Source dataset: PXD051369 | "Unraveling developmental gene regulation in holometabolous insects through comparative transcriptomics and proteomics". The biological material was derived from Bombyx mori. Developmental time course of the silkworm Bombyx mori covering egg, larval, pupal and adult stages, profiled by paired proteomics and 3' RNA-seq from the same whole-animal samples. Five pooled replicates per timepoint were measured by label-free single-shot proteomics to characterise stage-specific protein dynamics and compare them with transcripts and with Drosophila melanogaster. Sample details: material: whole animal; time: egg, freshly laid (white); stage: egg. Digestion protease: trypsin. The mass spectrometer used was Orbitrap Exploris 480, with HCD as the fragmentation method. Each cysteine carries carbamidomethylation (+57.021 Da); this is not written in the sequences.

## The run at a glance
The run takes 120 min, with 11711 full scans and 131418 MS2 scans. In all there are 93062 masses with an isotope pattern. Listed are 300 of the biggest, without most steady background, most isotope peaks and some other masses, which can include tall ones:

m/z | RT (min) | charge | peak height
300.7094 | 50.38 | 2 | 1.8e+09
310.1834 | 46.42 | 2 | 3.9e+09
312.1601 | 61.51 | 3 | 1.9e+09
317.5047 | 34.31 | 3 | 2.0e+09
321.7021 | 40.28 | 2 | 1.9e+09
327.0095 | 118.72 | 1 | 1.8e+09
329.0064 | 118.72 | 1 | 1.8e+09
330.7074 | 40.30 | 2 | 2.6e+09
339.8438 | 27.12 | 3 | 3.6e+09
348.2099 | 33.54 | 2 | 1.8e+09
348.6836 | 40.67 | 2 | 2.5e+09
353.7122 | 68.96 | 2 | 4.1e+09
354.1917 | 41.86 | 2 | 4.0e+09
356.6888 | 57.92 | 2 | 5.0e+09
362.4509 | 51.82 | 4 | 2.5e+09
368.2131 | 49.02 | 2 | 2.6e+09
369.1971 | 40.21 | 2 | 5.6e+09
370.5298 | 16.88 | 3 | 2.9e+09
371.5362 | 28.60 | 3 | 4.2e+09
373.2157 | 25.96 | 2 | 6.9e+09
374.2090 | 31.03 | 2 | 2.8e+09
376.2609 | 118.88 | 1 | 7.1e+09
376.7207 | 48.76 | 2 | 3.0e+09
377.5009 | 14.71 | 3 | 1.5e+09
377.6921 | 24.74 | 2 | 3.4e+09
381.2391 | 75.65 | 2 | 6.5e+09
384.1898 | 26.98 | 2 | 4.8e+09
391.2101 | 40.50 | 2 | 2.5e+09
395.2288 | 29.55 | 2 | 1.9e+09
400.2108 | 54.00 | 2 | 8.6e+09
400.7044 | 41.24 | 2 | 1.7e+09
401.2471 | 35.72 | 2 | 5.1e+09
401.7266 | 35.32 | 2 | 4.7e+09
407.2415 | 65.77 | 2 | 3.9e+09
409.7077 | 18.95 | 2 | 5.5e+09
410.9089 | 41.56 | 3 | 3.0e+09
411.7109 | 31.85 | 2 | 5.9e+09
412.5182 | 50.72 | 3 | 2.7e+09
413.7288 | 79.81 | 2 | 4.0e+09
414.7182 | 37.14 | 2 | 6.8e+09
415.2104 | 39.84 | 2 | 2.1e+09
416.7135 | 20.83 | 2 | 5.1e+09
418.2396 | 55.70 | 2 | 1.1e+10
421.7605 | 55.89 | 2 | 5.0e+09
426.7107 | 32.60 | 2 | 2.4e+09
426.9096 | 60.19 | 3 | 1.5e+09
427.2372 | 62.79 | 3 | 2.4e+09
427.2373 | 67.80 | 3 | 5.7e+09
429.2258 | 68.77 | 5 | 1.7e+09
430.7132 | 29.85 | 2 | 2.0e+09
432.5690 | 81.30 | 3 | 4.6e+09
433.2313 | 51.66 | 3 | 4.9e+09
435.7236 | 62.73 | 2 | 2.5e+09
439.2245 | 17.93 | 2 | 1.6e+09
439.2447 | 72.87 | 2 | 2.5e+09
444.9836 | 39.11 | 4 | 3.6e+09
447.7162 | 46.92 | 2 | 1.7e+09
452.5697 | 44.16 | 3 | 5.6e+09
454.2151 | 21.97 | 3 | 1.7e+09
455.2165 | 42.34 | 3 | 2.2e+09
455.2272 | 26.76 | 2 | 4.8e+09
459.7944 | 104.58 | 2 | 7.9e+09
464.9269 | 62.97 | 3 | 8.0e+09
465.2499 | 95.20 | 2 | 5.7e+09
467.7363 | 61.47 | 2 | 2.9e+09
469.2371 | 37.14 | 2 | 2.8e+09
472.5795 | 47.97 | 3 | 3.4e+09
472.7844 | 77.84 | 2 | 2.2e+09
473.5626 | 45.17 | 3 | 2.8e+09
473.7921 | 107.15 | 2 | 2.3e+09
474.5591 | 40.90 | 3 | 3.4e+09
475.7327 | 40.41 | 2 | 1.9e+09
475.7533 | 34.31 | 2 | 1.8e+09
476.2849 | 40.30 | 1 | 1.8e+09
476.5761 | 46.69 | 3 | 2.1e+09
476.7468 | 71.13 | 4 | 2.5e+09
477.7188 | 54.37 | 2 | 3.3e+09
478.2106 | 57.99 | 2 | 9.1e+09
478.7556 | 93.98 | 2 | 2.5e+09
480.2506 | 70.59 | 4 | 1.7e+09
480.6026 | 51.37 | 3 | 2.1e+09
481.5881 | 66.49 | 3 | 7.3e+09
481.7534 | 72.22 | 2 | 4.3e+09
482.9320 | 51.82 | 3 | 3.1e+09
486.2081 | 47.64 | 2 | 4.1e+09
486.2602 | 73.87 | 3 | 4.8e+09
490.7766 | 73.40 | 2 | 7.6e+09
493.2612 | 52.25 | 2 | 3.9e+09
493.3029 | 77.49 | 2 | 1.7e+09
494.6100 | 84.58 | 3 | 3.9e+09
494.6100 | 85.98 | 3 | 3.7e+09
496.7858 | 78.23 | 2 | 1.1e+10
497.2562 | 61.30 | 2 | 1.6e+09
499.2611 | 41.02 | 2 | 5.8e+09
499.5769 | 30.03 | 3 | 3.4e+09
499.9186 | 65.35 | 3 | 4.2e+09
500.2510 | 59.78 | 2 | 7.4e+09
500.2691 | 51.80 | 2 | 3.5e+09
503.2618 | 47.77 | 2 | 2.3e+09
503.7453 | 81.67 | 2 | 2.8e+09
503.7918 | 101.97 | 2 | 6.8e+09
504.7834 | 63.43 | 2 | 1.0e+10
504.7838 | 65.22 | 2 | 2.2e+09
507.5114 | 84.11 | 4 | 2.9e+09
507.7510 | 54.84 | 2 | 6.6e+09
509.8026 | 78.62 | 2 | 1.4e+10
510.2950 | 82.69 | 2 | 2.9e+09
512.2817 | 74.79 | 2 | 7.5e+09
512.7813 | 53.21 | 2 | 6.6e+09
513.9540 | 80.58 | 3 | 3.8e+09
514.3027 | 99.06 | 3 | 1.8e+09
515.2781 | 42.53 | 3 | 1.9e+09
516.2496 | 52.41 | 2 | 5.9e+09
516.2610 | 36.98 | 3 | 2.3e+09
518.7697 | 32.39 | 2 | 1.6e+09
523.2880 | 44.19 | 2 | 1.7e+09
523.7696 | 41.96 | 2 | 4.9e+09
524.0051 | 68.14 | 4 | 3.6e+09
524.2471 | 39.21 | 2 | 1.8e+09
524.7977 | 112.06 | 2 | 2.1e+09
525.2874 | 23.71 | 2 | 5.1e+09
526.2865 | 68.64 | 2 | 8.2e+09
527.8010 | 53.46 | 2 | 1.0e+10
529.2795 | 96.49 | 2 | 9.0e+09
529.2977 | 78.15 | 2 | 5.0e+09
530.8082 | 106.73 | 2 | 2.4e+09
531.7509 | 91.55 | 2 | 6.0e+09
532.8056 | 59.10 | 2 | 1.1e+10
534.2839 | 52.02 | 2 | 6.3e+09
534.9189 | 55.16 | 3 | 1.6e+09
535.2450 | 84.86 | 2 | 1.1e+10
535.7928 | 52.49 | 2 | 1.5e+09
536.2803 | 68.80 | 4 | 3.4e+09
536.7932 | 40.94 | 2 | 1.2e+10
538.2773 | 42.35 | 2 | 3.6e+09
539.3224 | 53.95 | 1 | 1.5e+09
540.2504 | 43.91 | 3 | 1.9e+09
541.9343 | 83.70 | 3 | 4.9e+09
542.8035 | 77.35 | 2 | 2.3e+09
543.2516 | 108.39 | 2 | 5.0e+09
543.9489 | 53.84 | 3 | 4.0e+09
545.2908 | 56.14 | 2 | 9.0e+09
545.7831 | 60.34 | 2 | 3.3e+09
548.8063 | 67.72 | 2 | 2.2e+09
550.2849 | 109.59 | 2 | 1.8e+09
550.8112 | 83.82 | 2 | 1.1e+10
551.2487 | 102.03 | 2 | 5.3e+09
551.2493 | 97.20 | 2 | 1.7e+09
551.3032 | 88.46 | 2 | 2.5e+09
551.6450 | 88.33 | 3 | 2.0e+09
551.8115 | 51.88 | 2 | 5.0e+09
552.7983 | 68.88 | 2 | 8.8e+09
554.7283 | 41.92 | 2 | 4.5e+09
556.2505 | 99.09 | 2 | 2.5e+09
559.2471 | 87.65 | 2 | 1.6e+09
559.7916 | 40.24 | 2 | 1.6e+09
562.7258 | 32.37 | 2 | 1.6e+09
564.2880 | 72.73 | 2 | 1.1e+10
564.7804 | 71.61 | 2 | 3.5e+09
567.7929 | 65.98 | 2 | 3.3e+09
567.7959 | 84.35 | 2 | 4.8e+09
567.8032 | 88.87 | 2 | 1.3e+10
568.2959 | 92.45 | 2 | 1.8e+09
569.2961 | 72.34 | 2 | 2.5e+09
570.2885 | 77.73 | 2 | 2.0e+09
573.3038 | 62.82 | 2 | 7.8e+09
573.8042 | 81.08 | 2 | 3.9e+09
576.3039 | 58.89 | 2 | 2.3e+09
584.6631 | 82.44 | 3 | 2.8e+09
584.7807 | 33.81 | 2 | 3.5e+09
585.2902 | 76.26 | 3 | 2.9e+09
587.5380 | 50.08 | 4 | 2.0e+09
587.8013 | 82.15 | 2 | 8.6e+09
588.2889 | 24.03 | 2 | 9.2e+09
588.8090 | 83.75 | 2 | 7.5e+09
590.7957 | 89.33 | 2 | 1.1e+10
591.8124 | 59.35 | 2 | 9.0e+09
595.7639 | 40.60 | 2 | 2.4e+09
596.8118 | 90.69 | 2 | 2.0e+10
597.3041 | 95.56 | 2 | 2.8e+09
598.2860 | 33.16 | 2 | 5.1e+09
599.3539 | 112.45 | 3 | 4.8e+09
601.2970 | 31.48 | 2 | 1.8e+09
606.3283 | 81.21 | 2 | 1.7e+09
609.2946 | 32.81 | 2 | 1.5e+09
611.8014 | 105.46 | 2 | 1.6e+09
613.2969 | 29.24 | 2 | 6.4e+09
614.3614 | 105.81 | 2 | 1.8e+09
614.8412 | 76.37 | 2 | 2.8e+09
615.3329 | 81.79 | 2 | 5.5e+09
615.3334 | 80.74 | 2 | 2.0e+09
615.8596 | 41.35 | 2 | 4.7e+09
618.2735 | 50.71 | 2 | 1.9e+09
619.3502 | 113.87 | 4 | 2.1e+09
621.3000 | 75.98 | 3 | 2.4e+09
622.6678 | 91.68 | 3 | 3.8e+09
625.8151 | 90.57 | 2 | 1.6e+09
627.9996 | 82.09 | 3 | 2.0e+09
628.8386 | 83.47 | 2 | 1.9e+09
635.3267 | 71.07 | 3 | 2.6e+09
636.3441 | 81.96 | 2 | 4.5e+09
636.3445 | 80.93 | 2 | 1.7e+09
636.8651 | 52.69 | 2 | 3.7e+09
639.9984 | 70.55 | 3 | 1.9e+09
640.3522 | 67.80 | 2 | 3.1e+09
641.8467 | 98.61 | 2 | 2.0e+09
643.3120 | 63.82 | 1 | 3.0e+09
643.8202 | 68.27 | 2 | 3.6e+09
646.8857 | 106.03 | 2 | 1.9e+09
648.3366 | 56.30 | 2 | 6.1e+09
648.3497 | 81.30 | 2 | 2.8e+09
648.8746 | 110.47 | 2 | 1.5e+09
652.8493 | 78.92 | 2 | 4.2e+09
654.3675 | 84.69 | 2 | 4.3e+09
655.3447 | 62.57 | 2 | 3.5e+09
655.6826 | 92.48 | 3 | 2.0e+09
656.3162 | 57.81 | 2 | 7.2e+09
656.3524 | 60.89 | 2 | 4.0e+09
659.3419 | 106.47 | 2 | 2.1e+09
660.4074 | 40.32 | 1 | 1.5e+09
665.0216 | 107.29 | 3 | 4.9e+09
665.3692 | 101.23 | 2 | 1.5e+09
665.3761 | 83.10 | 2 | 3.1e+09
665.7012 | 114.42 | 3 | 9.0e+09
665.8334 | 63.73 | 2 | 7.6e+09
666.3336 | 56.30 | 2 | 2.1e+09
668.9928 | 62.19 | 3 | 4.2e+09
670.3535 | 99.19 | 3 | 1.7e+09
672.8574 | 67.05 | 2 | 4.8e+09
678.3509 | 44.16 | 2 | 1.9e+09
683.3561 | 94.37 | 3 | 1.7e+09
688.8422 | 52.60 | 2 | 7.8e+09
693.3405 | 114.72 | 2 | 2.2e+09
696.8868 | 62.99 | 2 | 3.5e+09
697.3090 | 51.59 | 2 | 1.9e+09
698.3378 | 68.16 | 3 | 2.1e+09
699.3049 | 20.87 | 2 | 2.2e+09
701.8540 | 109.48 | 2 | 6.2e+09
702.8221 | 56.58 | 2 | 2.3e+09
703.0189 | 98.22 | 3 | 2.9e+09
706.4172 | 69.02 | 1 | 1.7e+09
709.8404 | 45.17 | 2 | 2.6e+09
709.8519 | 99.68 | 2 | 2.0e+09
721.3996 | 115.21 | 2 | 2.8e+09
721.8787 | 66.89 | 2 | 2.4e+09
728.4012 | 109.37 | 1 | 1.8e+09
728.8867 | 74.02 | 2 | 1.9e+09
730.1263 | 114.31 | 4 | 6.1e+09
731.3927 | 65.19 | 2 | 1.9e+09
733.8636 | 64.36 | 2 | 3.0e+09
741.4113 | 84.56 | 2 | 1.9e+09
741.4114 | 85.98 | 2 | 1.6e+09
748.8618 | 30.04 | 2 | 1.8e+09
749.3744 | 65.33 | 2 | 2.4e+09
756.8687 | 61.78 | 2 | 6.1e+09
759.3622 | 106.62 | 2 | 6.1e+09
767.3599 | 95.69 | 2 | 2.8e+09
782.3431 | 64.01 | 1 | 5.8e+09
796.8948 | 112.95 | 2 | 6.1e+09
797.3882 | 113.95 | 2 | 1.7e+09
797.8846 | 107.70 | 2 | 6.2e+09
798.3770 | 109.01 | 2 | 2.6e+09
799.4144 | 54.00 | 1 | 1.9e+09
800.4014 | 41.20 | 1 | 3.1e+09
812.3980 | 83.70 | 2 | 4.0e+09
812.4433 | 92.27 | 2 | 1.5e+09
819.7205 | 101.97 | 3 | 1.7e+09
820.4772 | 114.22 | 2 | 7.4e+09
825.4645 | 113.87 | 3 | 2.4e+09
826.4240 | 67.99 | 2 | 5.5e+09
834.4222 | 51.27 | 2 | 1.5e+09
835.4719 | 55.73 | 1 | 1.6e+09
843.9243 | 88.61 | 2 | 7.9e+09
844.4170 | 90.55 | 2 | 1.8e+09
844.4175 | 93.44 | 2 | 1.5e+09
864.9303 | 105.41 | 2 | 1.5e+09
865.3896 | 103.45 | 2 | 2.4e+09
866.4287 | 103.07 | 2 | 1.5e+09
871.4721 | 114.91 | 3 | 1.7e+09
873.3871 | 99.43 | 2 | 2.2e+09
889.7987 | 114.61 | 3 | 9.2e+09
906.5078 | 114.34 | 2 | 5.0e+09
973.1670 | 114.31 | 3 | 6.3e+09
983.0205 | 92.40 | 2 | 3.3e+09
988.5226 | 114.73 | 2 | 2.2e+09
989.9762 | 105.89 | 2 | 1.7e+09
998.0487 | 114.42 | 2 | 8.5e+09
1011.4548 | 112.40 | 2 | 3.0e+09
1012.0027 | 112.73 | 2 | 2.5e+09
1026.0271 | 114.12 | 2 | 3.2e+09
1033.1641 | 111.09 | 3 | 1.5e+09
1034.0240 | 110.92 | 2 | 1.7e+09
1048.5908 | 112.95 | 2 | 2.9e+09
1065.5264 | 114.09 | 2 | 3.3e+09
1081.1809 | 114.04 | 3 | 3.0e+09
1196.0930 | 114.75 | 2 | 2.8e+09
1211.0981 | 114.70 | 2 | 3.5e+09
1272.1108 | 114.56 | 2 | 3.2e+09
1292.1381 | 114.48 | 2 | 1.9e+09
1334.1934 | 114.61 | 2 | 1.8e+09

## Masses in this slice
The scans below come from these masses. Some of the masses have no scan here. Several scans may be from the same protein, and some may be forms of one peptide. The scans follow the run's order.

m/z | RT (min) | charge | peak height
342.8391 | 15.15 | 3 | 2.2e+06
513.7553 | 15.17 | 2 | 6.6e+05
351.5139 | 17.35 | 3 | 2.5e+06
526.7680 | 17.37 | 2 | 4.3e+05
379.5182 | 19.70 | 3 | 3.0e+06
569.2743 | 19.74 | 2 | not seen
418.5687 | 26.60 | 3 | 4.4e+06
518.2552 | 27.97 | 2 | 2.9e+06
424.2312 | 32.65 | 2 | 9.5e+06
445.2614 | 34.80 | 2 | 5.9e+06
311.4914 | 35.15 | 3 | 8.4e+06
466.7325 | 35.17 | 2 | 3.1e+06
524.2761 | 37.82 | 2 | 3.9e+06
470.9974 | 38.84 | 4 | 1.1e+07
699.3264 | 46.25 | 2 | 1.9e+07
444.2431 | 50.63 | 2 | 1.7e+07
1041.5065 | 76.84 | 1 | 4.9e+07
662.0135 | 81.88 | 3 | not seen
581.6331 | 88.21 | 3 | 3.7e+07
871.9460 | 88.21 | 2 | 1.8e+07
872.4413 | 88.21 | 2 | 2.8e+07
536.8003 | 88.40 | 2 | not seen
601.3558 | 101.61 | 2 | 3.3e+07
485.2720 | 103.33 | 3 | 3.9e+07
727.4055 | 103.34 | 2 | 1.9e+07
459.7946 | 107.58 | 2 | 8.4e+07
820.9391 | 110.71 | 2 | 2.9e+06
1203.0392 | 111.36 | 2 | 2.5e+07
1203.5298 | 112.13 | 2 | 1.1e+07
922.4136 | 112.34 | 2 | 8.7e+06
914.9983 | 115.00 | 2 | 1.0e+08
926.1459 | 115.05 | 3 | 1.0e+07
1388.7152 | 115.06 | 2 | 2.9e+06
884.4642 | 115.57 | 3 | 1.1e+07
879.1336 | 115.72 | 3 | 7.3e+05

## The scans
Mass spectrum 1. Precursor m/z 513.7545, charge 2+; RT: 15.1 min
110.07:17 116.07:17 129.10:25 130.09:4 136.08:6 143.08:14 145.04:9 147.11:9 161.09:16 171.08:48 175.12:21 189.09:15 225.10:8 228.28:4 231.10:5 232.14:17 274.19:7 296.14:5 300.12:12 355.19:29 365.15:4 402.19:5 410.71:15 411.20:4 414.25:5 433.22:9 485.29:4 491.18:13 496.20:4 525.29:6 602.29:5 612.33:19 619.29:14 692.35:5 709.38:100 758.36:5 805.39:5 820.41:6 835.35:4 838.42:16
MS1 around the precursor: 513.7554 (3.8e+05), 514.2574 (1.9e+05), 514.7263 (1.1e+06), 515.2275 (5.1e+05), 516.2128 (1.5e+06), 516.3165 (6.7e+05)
Sequence: STEPSNHVR
Confidence in the match: 99%
Not ruled out: nothing close
Peak annotations: 709.38 y6; 171.08 b2-H2O; 355.19 y6 2+; 175.12 y1; 612.33 y5; 110.07 immonium H; 161.09 a2; 838.42 y7; 410.71 y7-H2O 2+; 189.09 b2; 300.12 b3-H2O; 274.19 y2; 820.41 y7-H2O; 525.29 y4; 231.10 int(TE); 692.35 y6-NH3; 411.20 y7-NH3 2+

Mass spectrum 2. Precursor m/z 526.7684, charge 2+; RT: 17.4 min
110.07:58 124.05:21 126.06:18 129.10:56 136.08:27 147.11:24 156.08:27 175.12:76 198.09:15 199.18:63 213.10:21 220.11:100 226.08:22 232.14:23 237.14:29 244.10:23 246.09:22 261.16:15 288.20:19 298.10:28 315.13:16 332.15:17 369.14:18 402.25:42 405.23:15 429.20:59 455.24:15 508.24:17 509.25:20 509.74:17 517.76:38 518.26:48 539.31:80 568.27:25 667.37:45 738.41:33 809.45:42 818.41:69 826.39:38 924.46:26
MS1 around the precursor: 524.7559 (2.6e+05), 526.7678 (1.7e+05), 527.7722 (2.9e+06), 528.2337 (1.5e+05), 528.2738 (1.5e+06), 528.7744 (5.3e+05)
Sequence: QDAAQHNLR
Confidence in the match: 99%
Not ruled out: nothing close
Peak annotations: 539.31 y4; 175.12 y1; 110.07 immonium H; 518.26 prec-NH3 2+; 667.37 y5; 809.45 y7; 402.25 y3; 517.76 prec-H2O 2+; 738.41 y6; 298.10 b3-NH3; 924.46 y8; 244.10 b2; 226.08 b2-H2O; 288.20 y2; 369.14 b4-NH3; 315.13 b3; 405.23 y7 2+

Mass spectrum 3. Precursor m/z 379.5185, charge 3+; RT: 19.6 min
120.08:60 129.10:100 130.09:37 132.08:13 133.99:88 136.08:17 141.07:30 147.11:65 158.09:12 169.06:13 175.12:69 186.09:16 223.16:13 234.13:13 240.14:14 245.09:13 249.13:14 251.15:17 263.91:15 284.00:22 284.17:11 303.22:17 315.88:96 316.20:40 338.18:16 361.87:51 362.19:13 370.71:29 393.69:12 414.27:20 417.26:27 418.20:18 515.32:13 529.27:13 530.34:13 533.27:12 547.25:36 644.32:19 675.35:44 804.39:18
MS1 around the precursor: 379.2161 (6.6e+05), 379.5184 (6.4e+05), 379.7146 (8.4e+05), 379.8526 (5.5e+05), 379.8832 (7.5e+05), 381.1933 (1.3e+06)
Sequence: ANFEKENER
Confidence in the match: 99%
Not ruled out: nothing close
Peak annotations: 175.12 y1; 120.08 immonium F; 675.35 y5; 547.25 y4; 418.20 y3; 804.39 y6; 338.18 y5 2+; 186.09 b2; 169.06 b2-NH3; 393.69 y6-H2O 2+; 533.27 y8 2+; 158.09 a2

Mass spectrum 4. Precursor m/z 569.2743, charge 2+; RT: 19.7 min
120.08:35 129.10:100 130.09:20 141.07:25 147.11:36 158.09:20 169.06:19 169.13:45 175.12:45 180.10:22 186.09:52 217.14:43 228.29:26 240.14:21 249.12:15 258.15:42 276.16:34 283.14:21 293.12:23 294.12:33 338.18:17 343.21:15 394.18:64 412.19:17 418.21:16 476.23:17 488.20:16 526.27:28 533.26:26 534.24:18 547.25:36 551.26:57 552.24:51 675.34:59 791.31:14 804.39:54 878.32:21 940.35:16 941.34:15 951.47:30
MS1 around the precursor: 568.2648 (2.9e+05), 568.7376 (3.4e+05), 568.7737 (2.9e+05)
Sequence: ANFEKENER as its M+1 isotope
Confidence in the match: 99%
Not ruled out: nothing close
Peak annotations: 675.34 y5; 804.39 y6; 186.09 b2; 175.12 y1; 547.25 y4; 120.08 immonium F; 951.47 y7; 533.26 y8 2+; 158.09 a2; 169.06 b2-NH3; 338.18 y5 2+; 476.23 y7 2+; 418.21 y3

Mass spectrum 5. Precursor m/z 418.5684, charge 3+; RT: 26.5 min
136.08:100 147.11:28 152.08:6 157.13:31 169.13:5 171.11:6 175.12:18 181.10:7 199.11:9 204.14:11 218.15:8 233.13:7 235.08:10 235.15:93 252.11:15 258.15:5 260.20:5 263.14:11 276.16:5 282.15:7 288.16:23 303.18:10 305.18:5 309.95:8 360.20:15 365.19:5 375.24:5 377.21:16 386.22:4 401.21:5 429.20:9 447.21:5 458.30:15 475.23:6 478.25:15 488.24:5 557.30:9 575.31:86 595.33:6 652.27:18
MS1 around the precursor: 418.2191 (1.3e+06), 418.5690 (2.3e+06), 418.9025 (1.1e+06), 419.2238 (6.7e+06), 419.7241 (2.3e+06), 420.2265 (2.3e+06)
Sequence: NHLTSKDPTLK
Confidence in the match: 90%
Not ruled out: nothing close
Peak annotations: 147.11 y1; 252.11 b2; 458.30 y4; 235.08 b2-NH3; 260.20 y2; 365.19 b3; 386.22 y7-NH3 2+

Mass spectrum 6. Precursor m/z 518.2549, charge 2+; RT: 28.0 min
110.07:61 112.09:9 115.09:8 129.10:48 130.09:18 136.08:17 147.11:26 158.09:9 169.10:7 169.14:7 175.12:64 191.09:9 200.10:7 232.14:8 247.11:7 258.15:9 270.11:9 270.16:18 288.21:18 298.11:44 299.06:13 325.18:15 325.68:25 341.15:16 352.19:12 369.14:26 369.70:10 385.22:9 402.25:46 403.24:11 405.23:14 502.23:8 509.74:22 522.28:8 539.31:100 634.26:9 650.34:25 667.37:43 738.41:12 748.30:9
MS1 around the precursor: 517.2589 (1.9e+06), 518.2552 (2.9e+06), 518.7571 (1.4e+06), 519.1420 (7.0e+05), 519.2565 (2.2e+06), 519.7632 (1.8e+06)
Against scan 2, this peptide measures about 17.03 Da lighter. Recurring here: scan 2's y1, y2, y3, y4, y5, y6 and y7 2+. Shifted by that mass: that scan's b3 to 298.11.
Sequence: [Gln->pyro-Glu]-QDAAQHNLR
Confidence in the match: 99%
Not ruled out: nothing close
Peak annotations: 539.31 y4; 175.12 y1; 110.07 immonium H; 402.25 y3; 298.11 b3; 667.37 y5; 369.14 b4; 650.34 y5-NH3; 325.68 y5-NH3 2+; 509.74 prec-NH3 2+; 288.21 y2; 270.16 y4 2+; 341.15 a4; 405.23 y7 2+; 738.41 y6; 369.70 y6 2+; 158.09 y1-NH3; 385.22 y3-NH3; 748.30 b7; 634.26 b6; 270.11 a3; 112.09 immonium R-NH3; 522.28 y4-NH3; 200.10 int(AQ)

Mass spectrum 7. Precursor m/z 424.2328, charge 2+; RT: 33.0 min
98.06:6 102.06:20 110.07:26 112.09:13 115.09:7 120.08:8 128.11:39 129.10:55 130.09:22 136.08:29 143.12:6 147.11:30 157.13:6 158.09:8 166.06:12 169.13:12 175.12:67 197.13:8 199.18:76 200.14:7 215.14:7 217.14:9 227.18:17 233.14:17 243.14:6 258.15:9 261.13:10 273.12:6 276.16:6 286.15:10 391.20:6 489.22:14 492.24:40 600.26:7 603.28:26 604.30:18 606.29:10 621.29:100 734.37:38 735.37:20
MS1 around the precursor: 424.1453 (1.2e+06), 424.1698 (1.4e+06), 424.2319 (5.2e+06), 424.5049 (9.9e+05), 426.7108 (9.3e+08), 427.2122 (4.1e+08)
Sequence: LLETTDR
Confidence in the match: 99%
Not ruled out: nothing close
Peak annotations: 621.29 y5; 199.18 a2; 175.12 y1; 492.24 y4; 734.37 y6; 603.28 y5-H2O; 102.06 immonium E; 227.18 b2; 112.09 immonium R-NH3; 158.09 y1-NH3; 215.14 int(LE-CO); 273.12 y2-NH3; 243.14 int(LE); 391.20 y3

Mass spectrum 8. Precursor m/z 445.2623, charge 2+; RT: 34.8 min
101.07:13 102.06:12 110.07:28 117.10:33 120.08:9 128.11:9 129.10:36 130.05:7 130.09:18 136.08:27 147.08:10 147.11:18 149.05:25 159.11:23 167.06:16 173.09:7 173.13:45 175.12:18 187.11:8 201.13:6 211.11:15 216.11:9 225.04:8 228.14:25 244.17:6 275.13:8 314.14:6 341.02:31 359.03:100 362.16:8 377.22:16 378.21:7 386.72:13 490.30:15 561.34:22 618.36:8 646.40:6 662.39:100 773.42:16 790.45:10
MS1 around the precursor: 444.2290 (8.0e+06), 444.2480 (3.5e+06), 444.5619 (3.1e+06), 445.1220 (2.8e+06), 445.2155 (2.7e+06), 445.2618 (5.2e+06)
Sequence: VQTALTTR
Confidence in the match: 99%
Not ruled out: nothing close
Peak annotations: 662.39 y6; 228.14 b2; 561.34 y5; 175.12 y1; 773.42 y7-NH3; 377.22 y3; 490.30 y4; 211.11 b2-NH3; 101.07 immonium Q; 386.72 y7-H2O 2+; 790.45 y7

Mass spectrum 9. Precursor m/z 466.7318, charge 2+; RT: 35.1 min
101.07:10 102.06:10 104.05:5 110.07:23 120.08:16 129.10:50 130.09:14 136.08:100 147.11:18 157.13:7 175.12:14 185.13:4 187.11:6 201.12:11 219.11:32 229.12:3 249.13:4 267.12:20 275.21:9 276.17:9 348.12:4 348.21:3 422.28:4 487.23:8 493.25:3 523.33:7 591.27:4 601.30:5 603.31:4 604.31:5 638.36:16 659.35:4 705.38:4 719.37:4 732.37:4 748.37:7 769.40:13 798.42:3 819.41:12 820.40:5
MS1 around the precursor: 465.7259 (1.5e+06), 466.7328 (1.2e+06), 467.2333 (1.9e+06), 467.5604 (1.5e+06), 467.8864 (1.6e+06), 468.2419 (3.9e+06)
Sequence: YMDTFKK
Confidence in the match: 99%
Not ruled out: nothing close
Peak annotations: 136.08 immonium Y; 129.10 y1-H2O; 267.12 a2; 147.11 y1; 120.08 immonium F; 638.36 y5; 130.09 y1-NH3; 769.40 y6; 275.21 y2; 276.17 int(FK); 523.33 y4; 104.05 immonium M; 422.28 y3; 348.12 int(MDT)

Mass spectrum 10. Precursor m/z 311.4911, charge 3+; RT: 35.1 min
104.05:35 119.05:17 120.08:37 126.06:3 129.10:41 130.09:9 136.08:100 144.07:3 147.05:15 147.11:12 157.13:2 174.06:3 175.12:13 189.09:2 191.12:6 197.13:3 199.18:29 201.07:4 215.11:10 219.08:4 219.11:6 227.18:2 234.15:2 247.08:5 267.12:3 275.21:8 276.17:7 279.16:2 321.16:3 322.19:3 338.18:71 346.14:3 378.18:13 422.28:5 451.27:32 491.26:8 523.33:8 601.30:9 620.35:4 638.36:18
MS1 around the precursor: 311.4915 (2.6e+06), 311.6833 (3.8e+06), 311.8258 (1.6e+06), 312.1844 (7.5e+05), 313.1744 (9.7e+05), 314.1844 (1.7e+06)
The same neutral mass as scan 9, at another charge and at about the same time. The peaks in common include scan 9's y1, y2, y3, y4 and y5.
Sequence: YMDTFKK
Confidence in the match: 99%
Not ruled out: nothing close
Peak annotations: 136.08 immonium Y; 129.10 y1-H2O; 120.08 immonium F; 104.05 immonium M; 638.36 y5; 147.11 y1; 130.09 y1-NH3; 275.21 y2; 523.33 y4; 276.17 int(FK); 422.28 y3; 247.08 int(MD); 219.08 int(MD-CO); 620.35 y5-H2O; 267.12 a2

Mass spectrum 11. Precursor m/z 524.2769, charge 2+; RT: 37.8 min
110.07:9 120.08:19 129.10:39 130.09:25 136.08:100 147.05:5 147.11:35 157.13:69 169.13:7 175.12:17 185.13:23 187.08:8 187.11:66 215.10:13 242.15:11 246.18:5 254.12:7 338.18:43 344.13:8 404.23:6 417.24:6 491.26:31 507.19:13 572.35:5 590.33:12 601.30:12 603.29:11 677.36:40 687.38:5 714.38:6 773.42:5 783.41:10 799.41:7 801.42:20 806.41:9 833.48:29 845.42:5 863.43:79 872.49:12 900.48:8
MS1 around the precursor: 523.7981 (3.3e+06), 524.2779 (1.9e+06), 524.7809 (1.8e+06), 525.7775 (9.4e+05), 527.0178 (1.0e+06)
Sequence: ALGESVSASAR
Confidence in the match: 99%
Not ruled out: nothing close
Peak annotations: 863.43 y9; 157.13 a2; 677.36 y7; 491.26 y5; 185.13 b2; 175.12 y1; 590.33 y6; 242.15 b3; 806.41 y8; 404.23 y4; 845.42 y9-H2O
Probably co-isolated: SRVEELSVK [z=2] - 147.11 y1; 246.18 y2; 601.30 b5; 714.38 b6; 801.42 b7; 900.48 b8

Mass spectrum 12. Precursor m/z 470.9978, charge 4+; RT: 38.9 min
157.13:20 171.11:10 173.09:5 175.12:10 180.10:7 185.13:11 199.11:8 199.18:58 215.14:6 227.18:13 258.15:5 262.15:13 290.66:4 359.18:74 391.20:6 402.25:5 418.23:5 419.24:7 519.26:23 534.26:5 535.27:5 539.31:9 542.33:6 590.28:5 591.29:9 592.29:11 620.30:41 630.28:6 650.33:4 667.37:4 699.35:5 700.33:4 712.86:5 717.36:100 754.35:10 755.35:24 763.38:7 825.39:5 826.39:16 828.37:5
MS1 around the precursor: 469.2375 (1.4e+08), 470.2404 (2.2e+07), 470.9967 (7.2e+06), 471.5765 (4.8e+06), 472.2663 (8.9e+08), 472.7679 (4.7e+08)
Relative to scan 2, this peptide measures about 828.44 Da heavier. The peaks in common include that scan's y1, y3, y4 and y5.
Sequence: LLETTDRQDAAQHNLR
Confidence in the match: 90%
Not ruled out: nothing close
Peak annotations: 199.18 a2; 227.18 b2; 175.12 y1; 539.31 y4; 763.38 y13 2+; 402.25 y3; 712.86 y12 2+; 667.37 y5

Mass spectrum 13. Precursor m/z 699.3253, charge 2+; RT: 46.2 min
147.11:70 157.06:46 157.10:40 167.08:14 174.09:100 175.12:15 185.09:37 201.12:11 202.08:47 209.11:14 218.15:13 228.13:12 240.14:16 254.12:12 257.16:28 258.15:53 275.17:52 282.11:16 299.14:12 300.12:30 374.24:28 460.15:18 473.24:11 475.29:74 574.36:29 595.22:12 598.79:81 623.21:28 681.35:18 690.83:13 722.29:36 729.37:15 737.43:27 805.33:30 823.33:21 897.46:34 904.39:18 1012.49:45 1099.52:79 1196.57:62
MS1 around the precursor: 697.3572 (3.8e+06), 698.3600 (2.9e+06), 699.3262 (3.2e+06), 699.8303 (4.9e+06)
Sequence: NSPSDCYVTVQK
Confidence in the match: 99%
Not ruled out: nothing close
Peak annotations: 174.09 a2; 598.79 y10 2+; 1099.52 y9; 475.29 y4; 147.11 y1; 1196.57 y10; 258.15 y2-NH3; 275.17 y2; 202.08 b2; 1012.49 y8; 157.10 int(SP-CO); 185.09 int(SP); 722.29 int(PSDCYV); 897.46 y7; 300.12 int(PSD); 574.36 y5; 374.24 y3; 257.16 y2-H2O; 623.21 int(PSDCY); 737.43 y6; 460.15 int(PSDC); 282.11 b3-NH3; 167.08 int(SP-H2O); 299.14 b3; 228.13 int(VQ); 201.12 int(VT)

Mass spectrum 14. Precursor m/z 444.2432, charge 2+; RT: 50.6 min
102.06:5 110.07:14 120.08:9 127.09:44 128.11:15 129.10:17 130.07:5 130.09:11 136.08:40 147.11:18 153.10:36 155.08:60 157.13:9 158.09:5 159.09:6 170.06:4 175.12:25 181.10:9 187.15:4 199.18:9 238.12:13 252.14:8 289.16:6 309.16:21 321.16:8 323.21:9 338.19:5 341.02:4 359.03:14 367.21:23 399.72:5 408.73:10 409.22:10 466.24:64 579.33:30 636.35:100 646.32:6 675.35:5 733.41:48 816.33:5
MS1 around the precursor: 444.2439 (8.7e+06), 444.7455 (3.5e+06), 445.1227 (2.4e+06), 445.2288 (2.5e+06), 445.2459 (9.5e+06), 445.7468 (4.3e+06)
Sequence: [Delta:H(2)C(2)]-AGPGLGAYR
Confidence in the match: 85%
Not ruled out: nothing close
Peak annotations: 636.35 y6; 466.24 y4; 155.08 b2; 733.41 y7; 127.09 a2; 136.08 immonium Y; 579.33 y5; 175.12 y1; 367.21 y7 2+; 309.16 b4; 409.22 y3; 321.16 y2-NH3; 252.14 b3; 158.09 y1-NH3; 338.19 y2

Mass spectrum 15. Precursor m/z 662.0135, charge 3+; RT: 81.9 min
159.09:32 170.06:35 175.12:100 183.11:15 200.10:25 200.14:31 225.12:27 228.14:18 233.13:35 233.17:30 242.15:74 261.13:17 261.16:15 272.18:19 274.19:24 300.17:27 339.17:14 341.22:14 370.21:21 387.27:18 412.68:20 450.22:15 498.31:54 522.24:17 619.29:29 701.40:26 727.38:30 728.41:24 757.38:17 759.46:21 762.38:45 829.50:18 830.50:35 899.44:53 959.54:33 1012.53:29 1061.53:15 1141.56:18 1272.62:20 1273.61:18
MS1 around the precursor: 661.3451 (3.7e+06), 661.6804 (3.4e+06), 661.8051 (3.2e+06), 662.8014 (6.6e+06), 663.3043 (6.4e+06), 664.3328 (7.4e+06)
Sequence: LQQVLQMEIHVSSQADR as its M+2 isotope
Confidence in the match: 99%
Not ruled out: nothing close
Peak annotations: 175.12 y1; 242.15 b2; 899.44 y8; 762.38 y7; 1012.53 y9; 225.12 b2-NH3; 370.21 b3; 1272.62 y11; 1141.56 y10; 757.38 y13 2+; 450.22 y8 2+; 341.22 int(QVL)

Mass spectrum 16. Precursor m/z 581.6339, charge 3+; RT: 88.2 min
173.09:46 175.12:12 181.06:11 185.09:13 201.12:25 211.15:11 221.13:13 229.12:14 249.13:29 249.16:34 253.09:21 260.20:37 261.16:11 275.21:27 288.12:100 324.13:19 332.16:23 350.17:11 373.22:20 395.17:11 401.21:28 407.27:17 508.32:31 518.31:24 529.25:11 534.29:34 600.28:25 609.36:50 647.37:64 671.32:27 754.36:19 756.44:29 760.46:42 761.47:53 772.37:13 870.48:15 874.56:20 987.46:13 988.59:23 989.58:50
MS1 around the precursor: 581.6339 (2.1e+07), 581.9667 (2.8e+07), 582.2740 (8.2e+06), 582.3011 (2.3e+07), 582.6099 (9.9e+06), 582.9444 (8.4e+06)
Sequence: YLDHAATTNFTTFIK
Confidence in the match: 99%
Not ruled out: nothing close
Peak annotations: 609.36 y5; 260.20 y2; 249.16 a2; 756.44 y6; 671.32 b6; 600.28 b5; 332.16 int(FTT-H2O); 324.13 int(DHA); 754.36 b7-H2O; 407.27 y3; 870.48 y7; 987.46 b9; 772.37 b7; 350.17 int(FTT); 529.25 b4; 395.17 int(DHAA)

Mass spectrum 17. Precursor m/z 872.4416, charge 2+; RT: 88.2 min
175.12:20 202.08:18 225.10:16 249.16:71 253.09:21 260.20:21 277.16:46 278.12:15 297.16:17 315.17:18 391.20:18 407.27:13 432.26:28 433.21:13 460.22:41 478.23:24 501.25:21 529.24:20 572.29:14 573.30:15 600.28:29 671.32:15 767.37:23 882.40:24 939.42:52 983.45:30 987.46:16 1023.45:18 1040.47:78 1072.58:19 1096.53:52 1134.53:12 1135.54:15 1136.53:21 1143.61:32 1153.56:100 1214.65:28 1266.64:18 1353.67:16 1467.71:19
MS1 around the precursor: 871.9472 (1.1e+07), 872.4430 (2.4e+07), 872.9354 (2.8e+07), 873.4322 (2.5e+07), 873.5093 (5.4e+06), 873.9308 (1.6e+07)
Sequence: YLDHAATTNFTTFIK as its M+1 isotope
Confidence in the match: 90%
Not ruled out: nothing close
Peak annotations: 249.16 a2; 277.16 b2; 1143.61 y10; 600.28 b5; 1214.65 y11; 501.25 a4; 260.20 y2; 529.24 b4; 1072.58 y9; 987.46 b9; 671.32 b6; 1135.54 b10 isotope; 572.29 a5; 407.27 y3; 1134.53 b10

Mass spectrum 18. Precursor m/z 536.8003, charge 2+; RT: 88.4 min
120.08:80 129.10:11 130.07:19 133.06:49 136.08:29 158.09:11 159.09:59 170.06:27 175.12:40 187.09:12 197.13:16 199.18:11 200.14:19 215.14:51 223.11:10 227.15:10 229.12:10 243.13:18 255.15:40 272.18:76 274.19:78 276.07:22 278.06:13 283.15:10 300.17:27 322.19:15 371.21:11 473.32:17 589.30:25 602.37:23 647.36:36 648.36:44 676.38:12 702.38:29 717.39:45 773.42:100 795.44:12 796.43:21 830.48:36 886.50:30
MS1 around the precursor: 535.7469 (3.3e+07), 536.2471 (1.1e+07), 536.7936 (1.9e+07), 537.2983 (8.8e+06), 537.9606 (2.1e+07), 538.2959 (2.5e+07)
Sequence: WLALAEDVR
Confidence in the match: 90%
Not ruled out: nothing close
Peak annotations: 773.42 y7; 274.19 y2; 272.18 a2; 159.09 immonium W; 175.12 y1; 886.50 y8; 702.38 y6; 300.17 b2; 589.30 y5; 371.21 b3; 158.09 y1-NH3

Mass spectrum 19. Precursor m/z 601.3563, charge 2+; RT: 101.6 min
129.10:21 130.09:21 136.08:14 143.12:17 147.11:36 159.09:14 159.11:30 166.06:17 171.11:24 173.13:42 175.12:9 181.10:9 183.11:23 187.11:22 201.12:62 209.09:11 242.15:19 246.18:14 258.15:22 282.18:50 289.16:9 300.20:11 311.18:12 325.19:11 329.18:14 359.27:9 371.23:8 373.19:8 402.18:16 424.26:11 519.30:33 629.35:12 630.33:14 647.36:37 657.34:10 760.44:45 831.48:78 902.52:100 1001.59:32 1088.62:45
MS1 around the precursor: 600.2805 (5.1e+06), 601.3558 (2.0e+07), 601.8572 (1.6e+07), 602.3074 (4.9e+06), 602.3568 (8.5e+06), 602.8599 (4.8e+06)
Sequence: ISVAALQCLVK
Confidence in the match: 99%
Not ruled out: nothing close
Peak annotations: 902.52 y8; 831.48 y7; 201.12 b2; 282.18 b3-H2O; 1088.62 y10; 760.44 y6; 173.13 a2; 647.36 y5; 147.11 y1; 519.30 y4; 1001.59 y9; 159.11 int(SV-CO); 171.11 int(VA); 183.11 b2-H2O; 187.11 int(SV); 258.15 int(SVA); 130.09 y1-NH3; 129.10 y1-H2O; 242.15 int(LQ); 143.12 int(VA-CO); 402.18 int(LQC); 630.33 y5-NH3; 329.18 int(SVAA); 246.18 y2; 424.26 b5-H2O; 300.20 b3; 359.27 y3; 373.19 int(CLV); 371.23 b4

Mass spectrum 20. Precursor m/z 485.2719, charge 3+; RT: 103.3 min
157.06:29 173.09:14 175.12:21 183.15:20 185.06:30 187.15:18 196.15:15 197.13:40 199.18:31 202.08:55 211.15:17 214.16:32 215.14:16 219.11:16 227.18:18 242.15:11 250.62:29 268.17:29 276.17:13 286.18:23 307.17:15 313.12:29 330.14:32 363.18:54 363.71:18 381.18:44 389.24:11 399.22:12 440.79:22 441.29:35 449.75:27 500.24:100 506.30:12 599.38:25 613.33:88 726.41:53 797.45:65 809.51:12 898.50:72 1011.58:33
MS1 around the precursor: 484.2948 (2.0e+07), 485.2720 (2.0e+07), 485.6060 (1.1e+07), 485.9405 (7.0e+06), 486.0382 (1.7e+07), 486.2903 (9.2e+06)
Sequence: SNQILTAIIHGMR
Confidence in the match: 99%
Not ruled out: nothing close
Peak annotations: 500.24 y4; 613.33 y5; 898.50 y8; 797.45 y7; 202.08 b2; 363.18 y3; 726.41 y6; 197.13 int(LT-H2O); 1011.58 y9; 214.16 int(QI-CO); 330.14 b3; 199.18 int(IL-CO); 185.06 b2-NH3; 250.62 y4 2+; 313.12 b3-NH3; 268.17 int(LTA-H2O); 449.75 y8 2+; 286.18 int(LTA); 175.12 y1; 187.15 int(LT-CO); 363.71 y6 2+; 227.18 int(IL); 215.14 int(LT); 307.17 y5 2+; 173.09 int(TA); 506.30 y9 2+; 242.15 int(QI)

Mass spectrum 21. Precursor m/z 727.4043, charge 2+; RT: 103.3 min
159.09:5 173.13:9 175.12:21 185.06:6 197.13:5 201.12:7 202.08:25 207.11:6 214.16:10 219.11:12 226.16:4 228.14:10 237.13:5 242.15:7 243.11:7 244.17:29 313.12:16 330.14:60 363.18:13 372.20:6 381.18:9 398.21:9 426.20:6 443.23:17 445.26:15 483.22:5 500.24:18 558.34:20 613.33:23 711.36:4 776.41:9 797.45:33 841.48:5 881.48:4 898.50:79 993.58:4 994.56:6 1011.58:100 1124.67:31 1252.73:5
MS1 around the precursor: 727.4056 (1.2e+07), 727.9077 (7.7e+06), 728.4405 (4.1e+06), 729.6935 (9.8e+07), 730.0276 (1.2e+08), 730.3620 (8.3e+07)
Same neutral mass as scan 20, at another charge and at about the same time. Recurring here: scan 20's b3, y1, y3, y4, y5, y7, y8 and y9.
Sequence: SNQILTAIIHGMR
Confidence in the match: 99%
Not ruled out: nothing close
Peak annotations: 1011.58 y9; 898.50 y8; 330.14 b3; 797.45 y7; 1124.67 y10; 202.08 b2; 613.33 y5; 175.12 y1; 500.24 y4; 443.23 b4; 313.12 b3-NH3; 363.18 y3; 214.16 int(QI-CO); 243.11 int(NQ); 242.15 int(QI); 426.20 b4-NH3; 185.06 b2-NH3; 994.56 y9-NH3; 483.22 y4-NH3; 1252.73 y11; 841.48 b8; 993.58 y9-H2O; 881.48 y8-NH3

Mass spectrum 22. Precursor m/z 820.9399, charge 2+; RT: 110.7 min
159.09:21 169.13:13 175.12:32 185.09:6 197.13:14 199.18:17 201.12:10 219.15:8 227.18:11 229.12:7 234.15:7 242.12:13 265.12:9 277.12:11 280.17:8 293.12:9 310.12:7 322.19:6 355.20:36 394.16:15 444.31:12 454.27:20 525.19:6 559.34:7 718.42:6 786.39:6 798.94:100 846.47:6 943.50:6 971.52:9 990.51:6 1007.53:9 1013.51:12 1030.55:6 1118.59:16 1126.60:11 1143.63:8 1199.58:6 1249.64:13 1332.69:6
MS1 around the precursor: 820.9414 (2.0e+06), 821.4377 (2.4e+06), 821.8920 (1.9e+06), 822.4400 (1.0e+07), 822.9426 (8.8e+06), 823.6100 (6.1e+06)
Sequence: no confident match

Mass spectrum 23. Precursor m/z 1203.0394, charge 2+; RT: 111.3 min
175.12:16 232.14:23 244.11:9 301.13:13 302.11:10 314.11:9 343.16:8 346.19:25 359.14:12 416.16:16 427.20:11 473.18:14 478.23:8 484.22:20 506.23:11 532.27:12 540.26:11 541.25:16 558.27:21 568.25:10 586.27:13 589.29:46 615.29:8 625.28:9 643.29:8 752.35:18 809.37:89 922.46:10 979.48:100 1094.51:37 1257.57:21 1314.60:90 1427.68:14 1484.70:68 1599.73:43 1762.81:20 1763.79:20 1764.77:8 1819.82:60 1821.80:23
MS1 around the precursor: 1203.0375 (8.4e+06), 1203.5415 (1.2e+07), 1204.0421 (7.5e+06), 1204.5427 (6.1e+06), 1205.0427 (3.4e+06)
Sequence: GGWDGLGYDGLGYDGIGYGWNGR
Confidence in the match: 99%
Not ruled out: nothing close
Peak annotations: 979.48 y9; 1314.60 y12; 809.37 y7; 1484.70 y14; 1819.82 y17; 589.29 y5; 1599.73 y15; 1094.51 y10; 346.19 y3; 232.14 y2; 1257.57 y11; 558.27 a6; 1762.81 y16; 752.35 y6; 175.12 y1; 416.16 b4; 1427.68 y13; 473.18 b5; 586.27 b6; 301.13 b3; 359.14 int(GWD); 532.27 y4; 568.25 b6-H2O; 302.11 int(WD); 922.46 y8; 625.28 b7-H2O; 244.11 int(GW); 343.16 int(DGLG); 643.29 b7; 615.29 a7

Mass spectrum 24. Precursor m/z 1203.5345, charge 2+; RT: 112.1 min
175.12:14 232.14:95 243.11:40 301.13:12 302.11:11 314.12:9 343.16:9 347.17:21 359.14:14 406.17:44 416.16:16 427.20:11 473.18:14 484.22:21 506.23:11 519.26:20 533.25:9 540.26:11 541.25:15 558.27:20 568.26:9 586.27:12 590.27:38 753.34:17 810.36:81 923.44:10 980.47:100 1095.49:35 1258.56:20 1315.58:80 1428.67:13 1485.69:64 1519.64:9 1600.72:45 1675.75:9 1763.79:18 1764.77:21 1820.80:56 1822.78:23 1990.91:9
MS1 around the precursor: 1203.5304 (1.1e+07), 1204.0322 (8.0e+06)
Compared with scan 23, this peptide measures about 0.99 Da heavier. The peaks in common include that scan's b3, b4, b5, b6, y1 and y2. Shifted by that mass: that scan's y3 to 347.17, y4 to 533.25, y5 to 590.27, y6 to 753.34, y7 to 810.36.
Sequence: GGWDGLGYDGLGYDGIGYGWN[Deamidated]GR
Confidence in the match: 99%
Not ruled out: nothing close
Peak annotations: 980.47 y9; 232.14 y2; 810.36 y7; 1315.58 y12; 1485.69 y14; 1820.80 y17; 1600.72 y15; 590.27 y5; 1095.49 y10; 347.17 y3; 558.27 a6; 1258.56 y11; 1763.79 y16; 753.34 y6; 416.16 b4; 359.14 int(GWD); 473.18 b5; 175.12 y1; 1428.67 y13; 586.27 b6; 301.13 b3; 302.11 int(WD); 923.44 y8; 533.25 y4; 568.26 b6-H2O; 343.16 int(DGLG); 1990.91 y19

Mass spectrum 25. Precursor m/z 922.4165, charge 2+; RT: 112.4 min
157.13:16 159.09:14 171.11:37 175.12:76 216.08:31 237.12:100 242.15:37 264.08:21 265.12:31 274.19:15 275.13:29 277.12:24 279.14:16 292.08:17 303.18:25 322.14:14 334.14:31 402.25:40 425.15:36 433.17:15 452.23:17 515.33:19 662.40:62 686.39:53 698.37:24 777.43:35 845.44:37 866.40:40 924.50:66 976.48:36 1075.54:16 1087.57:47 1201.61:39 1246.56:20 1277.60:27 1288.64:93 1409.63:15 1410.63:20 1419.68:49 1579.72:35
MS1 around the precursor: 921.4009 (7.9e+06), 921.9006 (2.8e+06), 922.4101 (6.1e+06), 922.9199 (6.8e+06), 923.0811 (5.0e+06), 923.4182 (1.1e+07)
Sequence: TYCMSNYFDFIVQR
Confidence in the match: 99%
Not ruled out: nothing close
Peak annotations: 237.12 a2; 1288.64 y10; 175.12 y1; 924.50 y7; 662.40 y5; 1419.68 y11; 1087.57 y8; 402.25 y3; 1201.61 y9; 425.15 b3; 777.43 y6; 1579.72 y12; 265.12 b2; 303.18 y2; 264.08 int(CM-CO); 515.33 y4; 292.08 int(CM)
Probably co-isolated: HHWYLEPSM[Oxidation]YESDVMFFVYNR [z=3] - 275.13 b2; 452.23 y3; 698.37 y5; 845.44 y6; 866.40 b6; 976.48 y7; 1075.54 y8; 1277.60 y10

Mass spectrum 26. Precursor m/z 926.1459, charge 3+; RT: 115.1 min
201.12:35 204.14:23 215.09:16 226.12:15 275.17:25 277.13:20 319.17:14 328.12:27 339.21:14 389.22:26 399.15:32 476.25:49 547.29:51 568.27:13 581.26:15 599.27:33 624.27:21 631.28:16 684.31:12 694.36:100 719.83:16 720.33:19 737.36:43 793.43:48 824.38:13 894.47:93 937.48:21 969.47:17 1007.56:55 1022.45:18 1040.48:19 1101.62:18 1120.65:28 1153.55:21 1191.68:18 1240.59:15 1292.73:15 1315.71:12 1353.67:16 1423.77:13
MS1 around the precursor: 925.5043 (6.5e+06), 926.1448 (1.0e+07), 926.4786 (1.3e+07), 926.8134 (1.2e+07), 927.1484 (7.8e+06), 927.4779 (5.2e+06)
Sequence: VTPDDAPQISDTIMTALLTVFASNAGK
Confidence in the match: 99%
Not ruled out: nothing close
Peak annotations: 694.36 y7; 894.47 y9; 1007.56 y10; 547.29 y6; 476.25 y5; 793.43 y8; 201.12 b2; 599.27 b6; 1120.65 y11; 328.12 int(PDD); 389.22 y4; 275.17 y3; 204.14 y2; 937.48 b9; 1191.68 y12; 1353.67 b13; 226.12 int(PQ); 581.26 b6-H2O; 1292.73 y13; 1240.59 b12; 339.21 int(PQI); 824.38 b8; 1423.77 y14

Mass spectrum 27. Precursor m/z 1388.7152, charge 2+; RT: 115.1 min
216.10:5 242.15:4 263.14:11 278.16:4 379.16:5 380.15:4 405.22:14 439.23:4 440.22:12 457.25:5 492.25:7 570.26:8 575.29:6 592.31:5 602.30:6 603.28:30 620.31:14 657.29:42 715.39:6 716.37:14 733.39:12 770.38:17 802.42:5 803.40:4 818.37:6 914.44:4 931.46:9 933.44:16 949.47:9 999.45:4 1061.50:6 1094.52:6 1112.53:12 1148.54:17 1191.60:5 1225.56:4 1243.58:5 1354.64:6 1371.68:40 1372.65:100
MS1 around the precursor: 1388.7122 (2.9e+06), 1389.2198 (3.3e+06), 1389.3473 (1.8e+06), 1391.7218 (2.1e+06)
Sequence: VTPDDAPQISDTIMTALLTVFASNAGK
Confidence in the match: 45%
Not ruled out: GTGKEQQIVIQSSGGLSKDEIENMVK as its M+1 isotope (prob. 5%)
More than one peptide fits the precursor and some of the fragments.
Peak annotations for the first candidate: no ion series assigned

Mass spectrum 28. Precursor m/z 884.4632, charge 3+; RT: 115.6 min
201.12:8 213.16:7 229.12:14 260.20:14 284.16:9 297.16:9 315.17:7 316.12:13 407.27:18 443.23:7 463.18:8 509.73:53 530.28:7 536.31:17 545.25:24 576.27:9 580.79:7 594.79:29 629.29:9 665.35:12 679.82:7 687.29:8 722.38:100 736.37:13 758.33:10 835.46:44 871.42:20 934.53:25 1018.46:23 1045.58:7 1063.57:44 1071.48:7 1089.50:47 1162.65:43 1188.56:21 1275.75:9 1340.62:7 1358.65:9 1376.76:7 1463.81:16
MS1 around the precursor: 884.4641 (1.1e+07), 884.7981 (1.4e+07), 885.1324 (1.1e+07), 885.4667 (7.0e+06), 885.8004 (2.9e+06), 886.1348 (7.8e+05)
Sequence: AGSVQEDALM[Oxidation]AVSTLVEVLGEEFLK
Confidence in the match: 99%
Not ruled out: nothing close
Peak annotations: 722.38 y6; 1089.50 b11; 1063.57 y9; 835.46 y7; 1162.65 y10; 934.53 y8; 1018.46 b10; 1188.56 b12; 871.42 b9; 407.27 y3; 536.31 y4; 1463.81 y13; 260.20 y2; 229.12 int(VE); 316.12 int(EDA); 665.35 y5; 758.33 b8; 297.16 b4-H2O; 1358.65 b14-H2O; 687.29 b7; 463.18 int(GEEF); 201.12 int(VE-CO); 443.23 b5; 315.17 b4; 213.16 int(LV); 1071.48 b11-H2O

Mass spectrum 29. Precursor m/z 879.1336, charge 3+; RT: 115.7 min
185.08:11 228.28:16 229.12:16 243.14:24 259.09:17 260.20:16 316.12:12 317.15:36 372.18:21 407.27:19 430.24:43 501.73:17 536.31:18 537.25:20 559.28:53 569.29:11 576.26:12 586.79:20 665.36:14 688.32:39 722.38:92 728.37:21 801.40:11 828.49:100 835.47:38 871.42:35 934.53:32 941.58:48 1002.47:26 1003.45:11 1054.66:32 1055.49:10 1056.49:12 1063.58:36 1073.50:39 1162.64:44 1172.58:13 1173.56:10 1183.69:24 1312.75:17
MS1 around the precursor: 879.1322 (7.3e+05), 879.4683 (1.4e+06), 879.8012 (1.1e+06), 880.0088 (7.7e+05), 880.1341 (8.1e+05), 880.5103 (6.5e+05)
Against scan 28, the neutral mass is about 15.99 Da lighter. Recurring here: scan 28's y3, y4, y5, y6, y7, y8, y9 and y10. Shifted by that mass: that scan's b10 to 1002.47, b11 to 1073.50.
Sequence: AGSVQEDALMAVSTLVEVLGEEFLK
Confidence in the match: 90%
Not ruled out: nothing close
Peak annotations: 722.38 y6; 1162.64 y10; 1073.50 b11; 835.47 y7; 1063.58 y9; 871.42 b9; 934.53 y8; 1002.47 b10; 407.27 y3; 536.31 y4; 260.20 y2; 665.36 y5; 1056.49 b11-H2O isotope; 316.12 int(EDA); 1055.49 b11-H2O

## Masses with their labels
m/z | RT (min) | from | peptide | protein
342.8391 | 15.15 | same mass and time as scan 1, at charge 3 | STEPSNHVR | Importin N-terminal domain-containing protein (A0A8R2R6G2)
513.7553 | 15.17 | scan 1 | STEPSNHVR | Importin N-terminal domain-containing protein (A0A8R2R6G2)
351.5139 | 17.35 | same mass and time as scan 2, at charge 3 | QDAAQHNLR | Importin N-terminal domain-containing protein (A0A8R2R6G2)
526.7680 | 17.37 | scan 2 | QDAAQHNLR | Importin N-terminal domain-containing protein (A0A8R2R6G2)
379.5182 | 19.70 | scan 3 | ANFEKENER | Importin N-terminal domain-containing protein (A0A8R2R6G2)
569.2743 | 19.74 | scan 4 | ANFEKENER as its M+1 isotope | Importin N-terminal domain-containing protein (A0A8R2R6G2)
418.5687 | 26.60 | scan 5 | NHLTSKDPTLK | Importin N-terminal domain-containing protein (A0A8R2R6G2)
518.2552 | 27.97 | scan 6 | [Gln->pyro-Glu]-QDAAQHNLR | Importin N-terminal domain-containing protein (A0A8R2R6G2)
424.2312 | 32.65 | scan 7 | LLETTDR | Importin N-terminal domain-containing protein (A0A8R2R6G2)
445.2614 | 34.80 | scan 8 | VQTALTTR | Chromatin modifying protein 1b (Q2F5S8)
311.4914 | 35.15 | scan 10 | YMDTFKK | Importin N-terminal domain-containing protein (A0A8R2R6G2)
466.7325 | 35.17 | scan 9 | YMDTFKK | Importin N-terminal domain-containing protein (A0A8R2R6G2)
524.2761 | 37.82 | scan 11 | ALGESVSASAR | DRBM domain-containing protein (A0A8R2M020)
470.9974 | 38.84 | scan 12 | LLETTDRQDAAQHNLR | Importin N-terminal domain-containing protein (A0A8R2R6G2)
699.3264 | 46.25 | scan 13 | NSPSDCYVTVQK | Importin N-terminal domain-containing protein (A0A8R2R6G2)
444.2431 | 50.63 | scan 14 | [Delta:H(2)C(2)]-AGPGLGAYR | ErB.2
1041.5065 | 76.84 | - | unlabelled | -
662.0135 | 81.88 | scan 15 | LQQVLQMEIHVSSQADR as its M+2 isotope | Importin N-terminal domain-containing protein (A0A8R2R6G2)
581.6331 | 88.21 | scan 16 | YLDHAATTNFTTFIK | Importin N-terminal domain-containing protein (A0A8R2R6G2)
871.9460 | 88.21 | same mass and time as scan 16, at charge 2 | YLDHAATTNFTTFIK | Importin N-terminal domain-containing protein (A0A8R2R6G2)
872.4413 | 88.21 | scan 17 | YLDHAATTNFTTFIK as its M+1 isotope | Importin N-terminal domain-containing protein (A0A8R2R6G2)
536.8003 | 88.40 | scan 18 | WLALAEDVR | Importin N-terminal domain-containing protein (A0A8R2R6G2)
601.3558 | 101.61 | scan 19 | ISVAALQCLVK | Importin N-terminal domain-containing protein (A0A8R2R6G2)
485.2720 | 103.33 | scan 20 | SNQILTAIIHGMR | Importin N-terminal domain-containing protein (A0A8R2R6G2)
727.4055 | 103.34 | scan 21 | SNQILTAIIHGMR | Importin N-terminal domain-containing protein (A0A8R2R6G2)
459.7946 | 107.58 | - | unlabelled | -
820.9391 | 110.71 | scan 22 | unlabelled | -
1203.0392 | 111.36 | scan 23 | GGWDGLGYDGLGYDGIGYGWNGR | ErB.2
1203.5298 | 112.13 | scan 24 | GGWDGLGYDGLGYDGIGYGWN[Deamidated]GR | ErB.2
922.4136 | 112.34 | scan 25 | TYCMSNYFDFIVQR | Importin N-terminal domain-containing protein (A0A8R2R6G2)
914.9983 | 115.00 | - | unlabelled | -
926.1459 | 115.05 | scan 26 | VTPDDAPQISDTIMTALLTVFASNAGK | Importin N-terminal domain-containing protein (A0A8R2R6G2)
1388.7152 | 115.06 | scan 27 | VTPDDAPQISDTIMTALLTVFASNAGK (only a guess) | Importin N-terminal domain-containing protein (A0A8R2R6G2), if the peptide is right
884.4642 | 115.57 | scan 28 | AGSVQEDALM[Oxidation]AVSTLVEVLGEEFLK | Importin N-terminal domain-containing protein (A0A8R2R6G2)
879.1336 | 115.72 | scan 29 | AGSVQEDALMAVSTLVEVLGEEFLK | Importin N-terminal domain-containing protein (A0A8R2R6G2)

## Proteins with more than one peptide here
- Scans 1, 2, 3, 4, 5, 6, 7, 9, 10, 12, 13, 15, 16, 17, 18, 19, 20, 21, 25, 26, 28 and 29: 16 peptides of Importin N-terminal domain-containing protein (A0A8R2R6G2). These scans cover residues 30-44, 69-79, 86-94, 176-197, 213-221, 239-249, 501-530, 543-554, 563-579 and 600-658 of its 886 residues. Scan 27 may belong here too.
- Scans 14, 23 and 24: 2 peptides of Chorion early B (ErB.2, Q17215). These scans cover residues 26-57 of its 193 residues.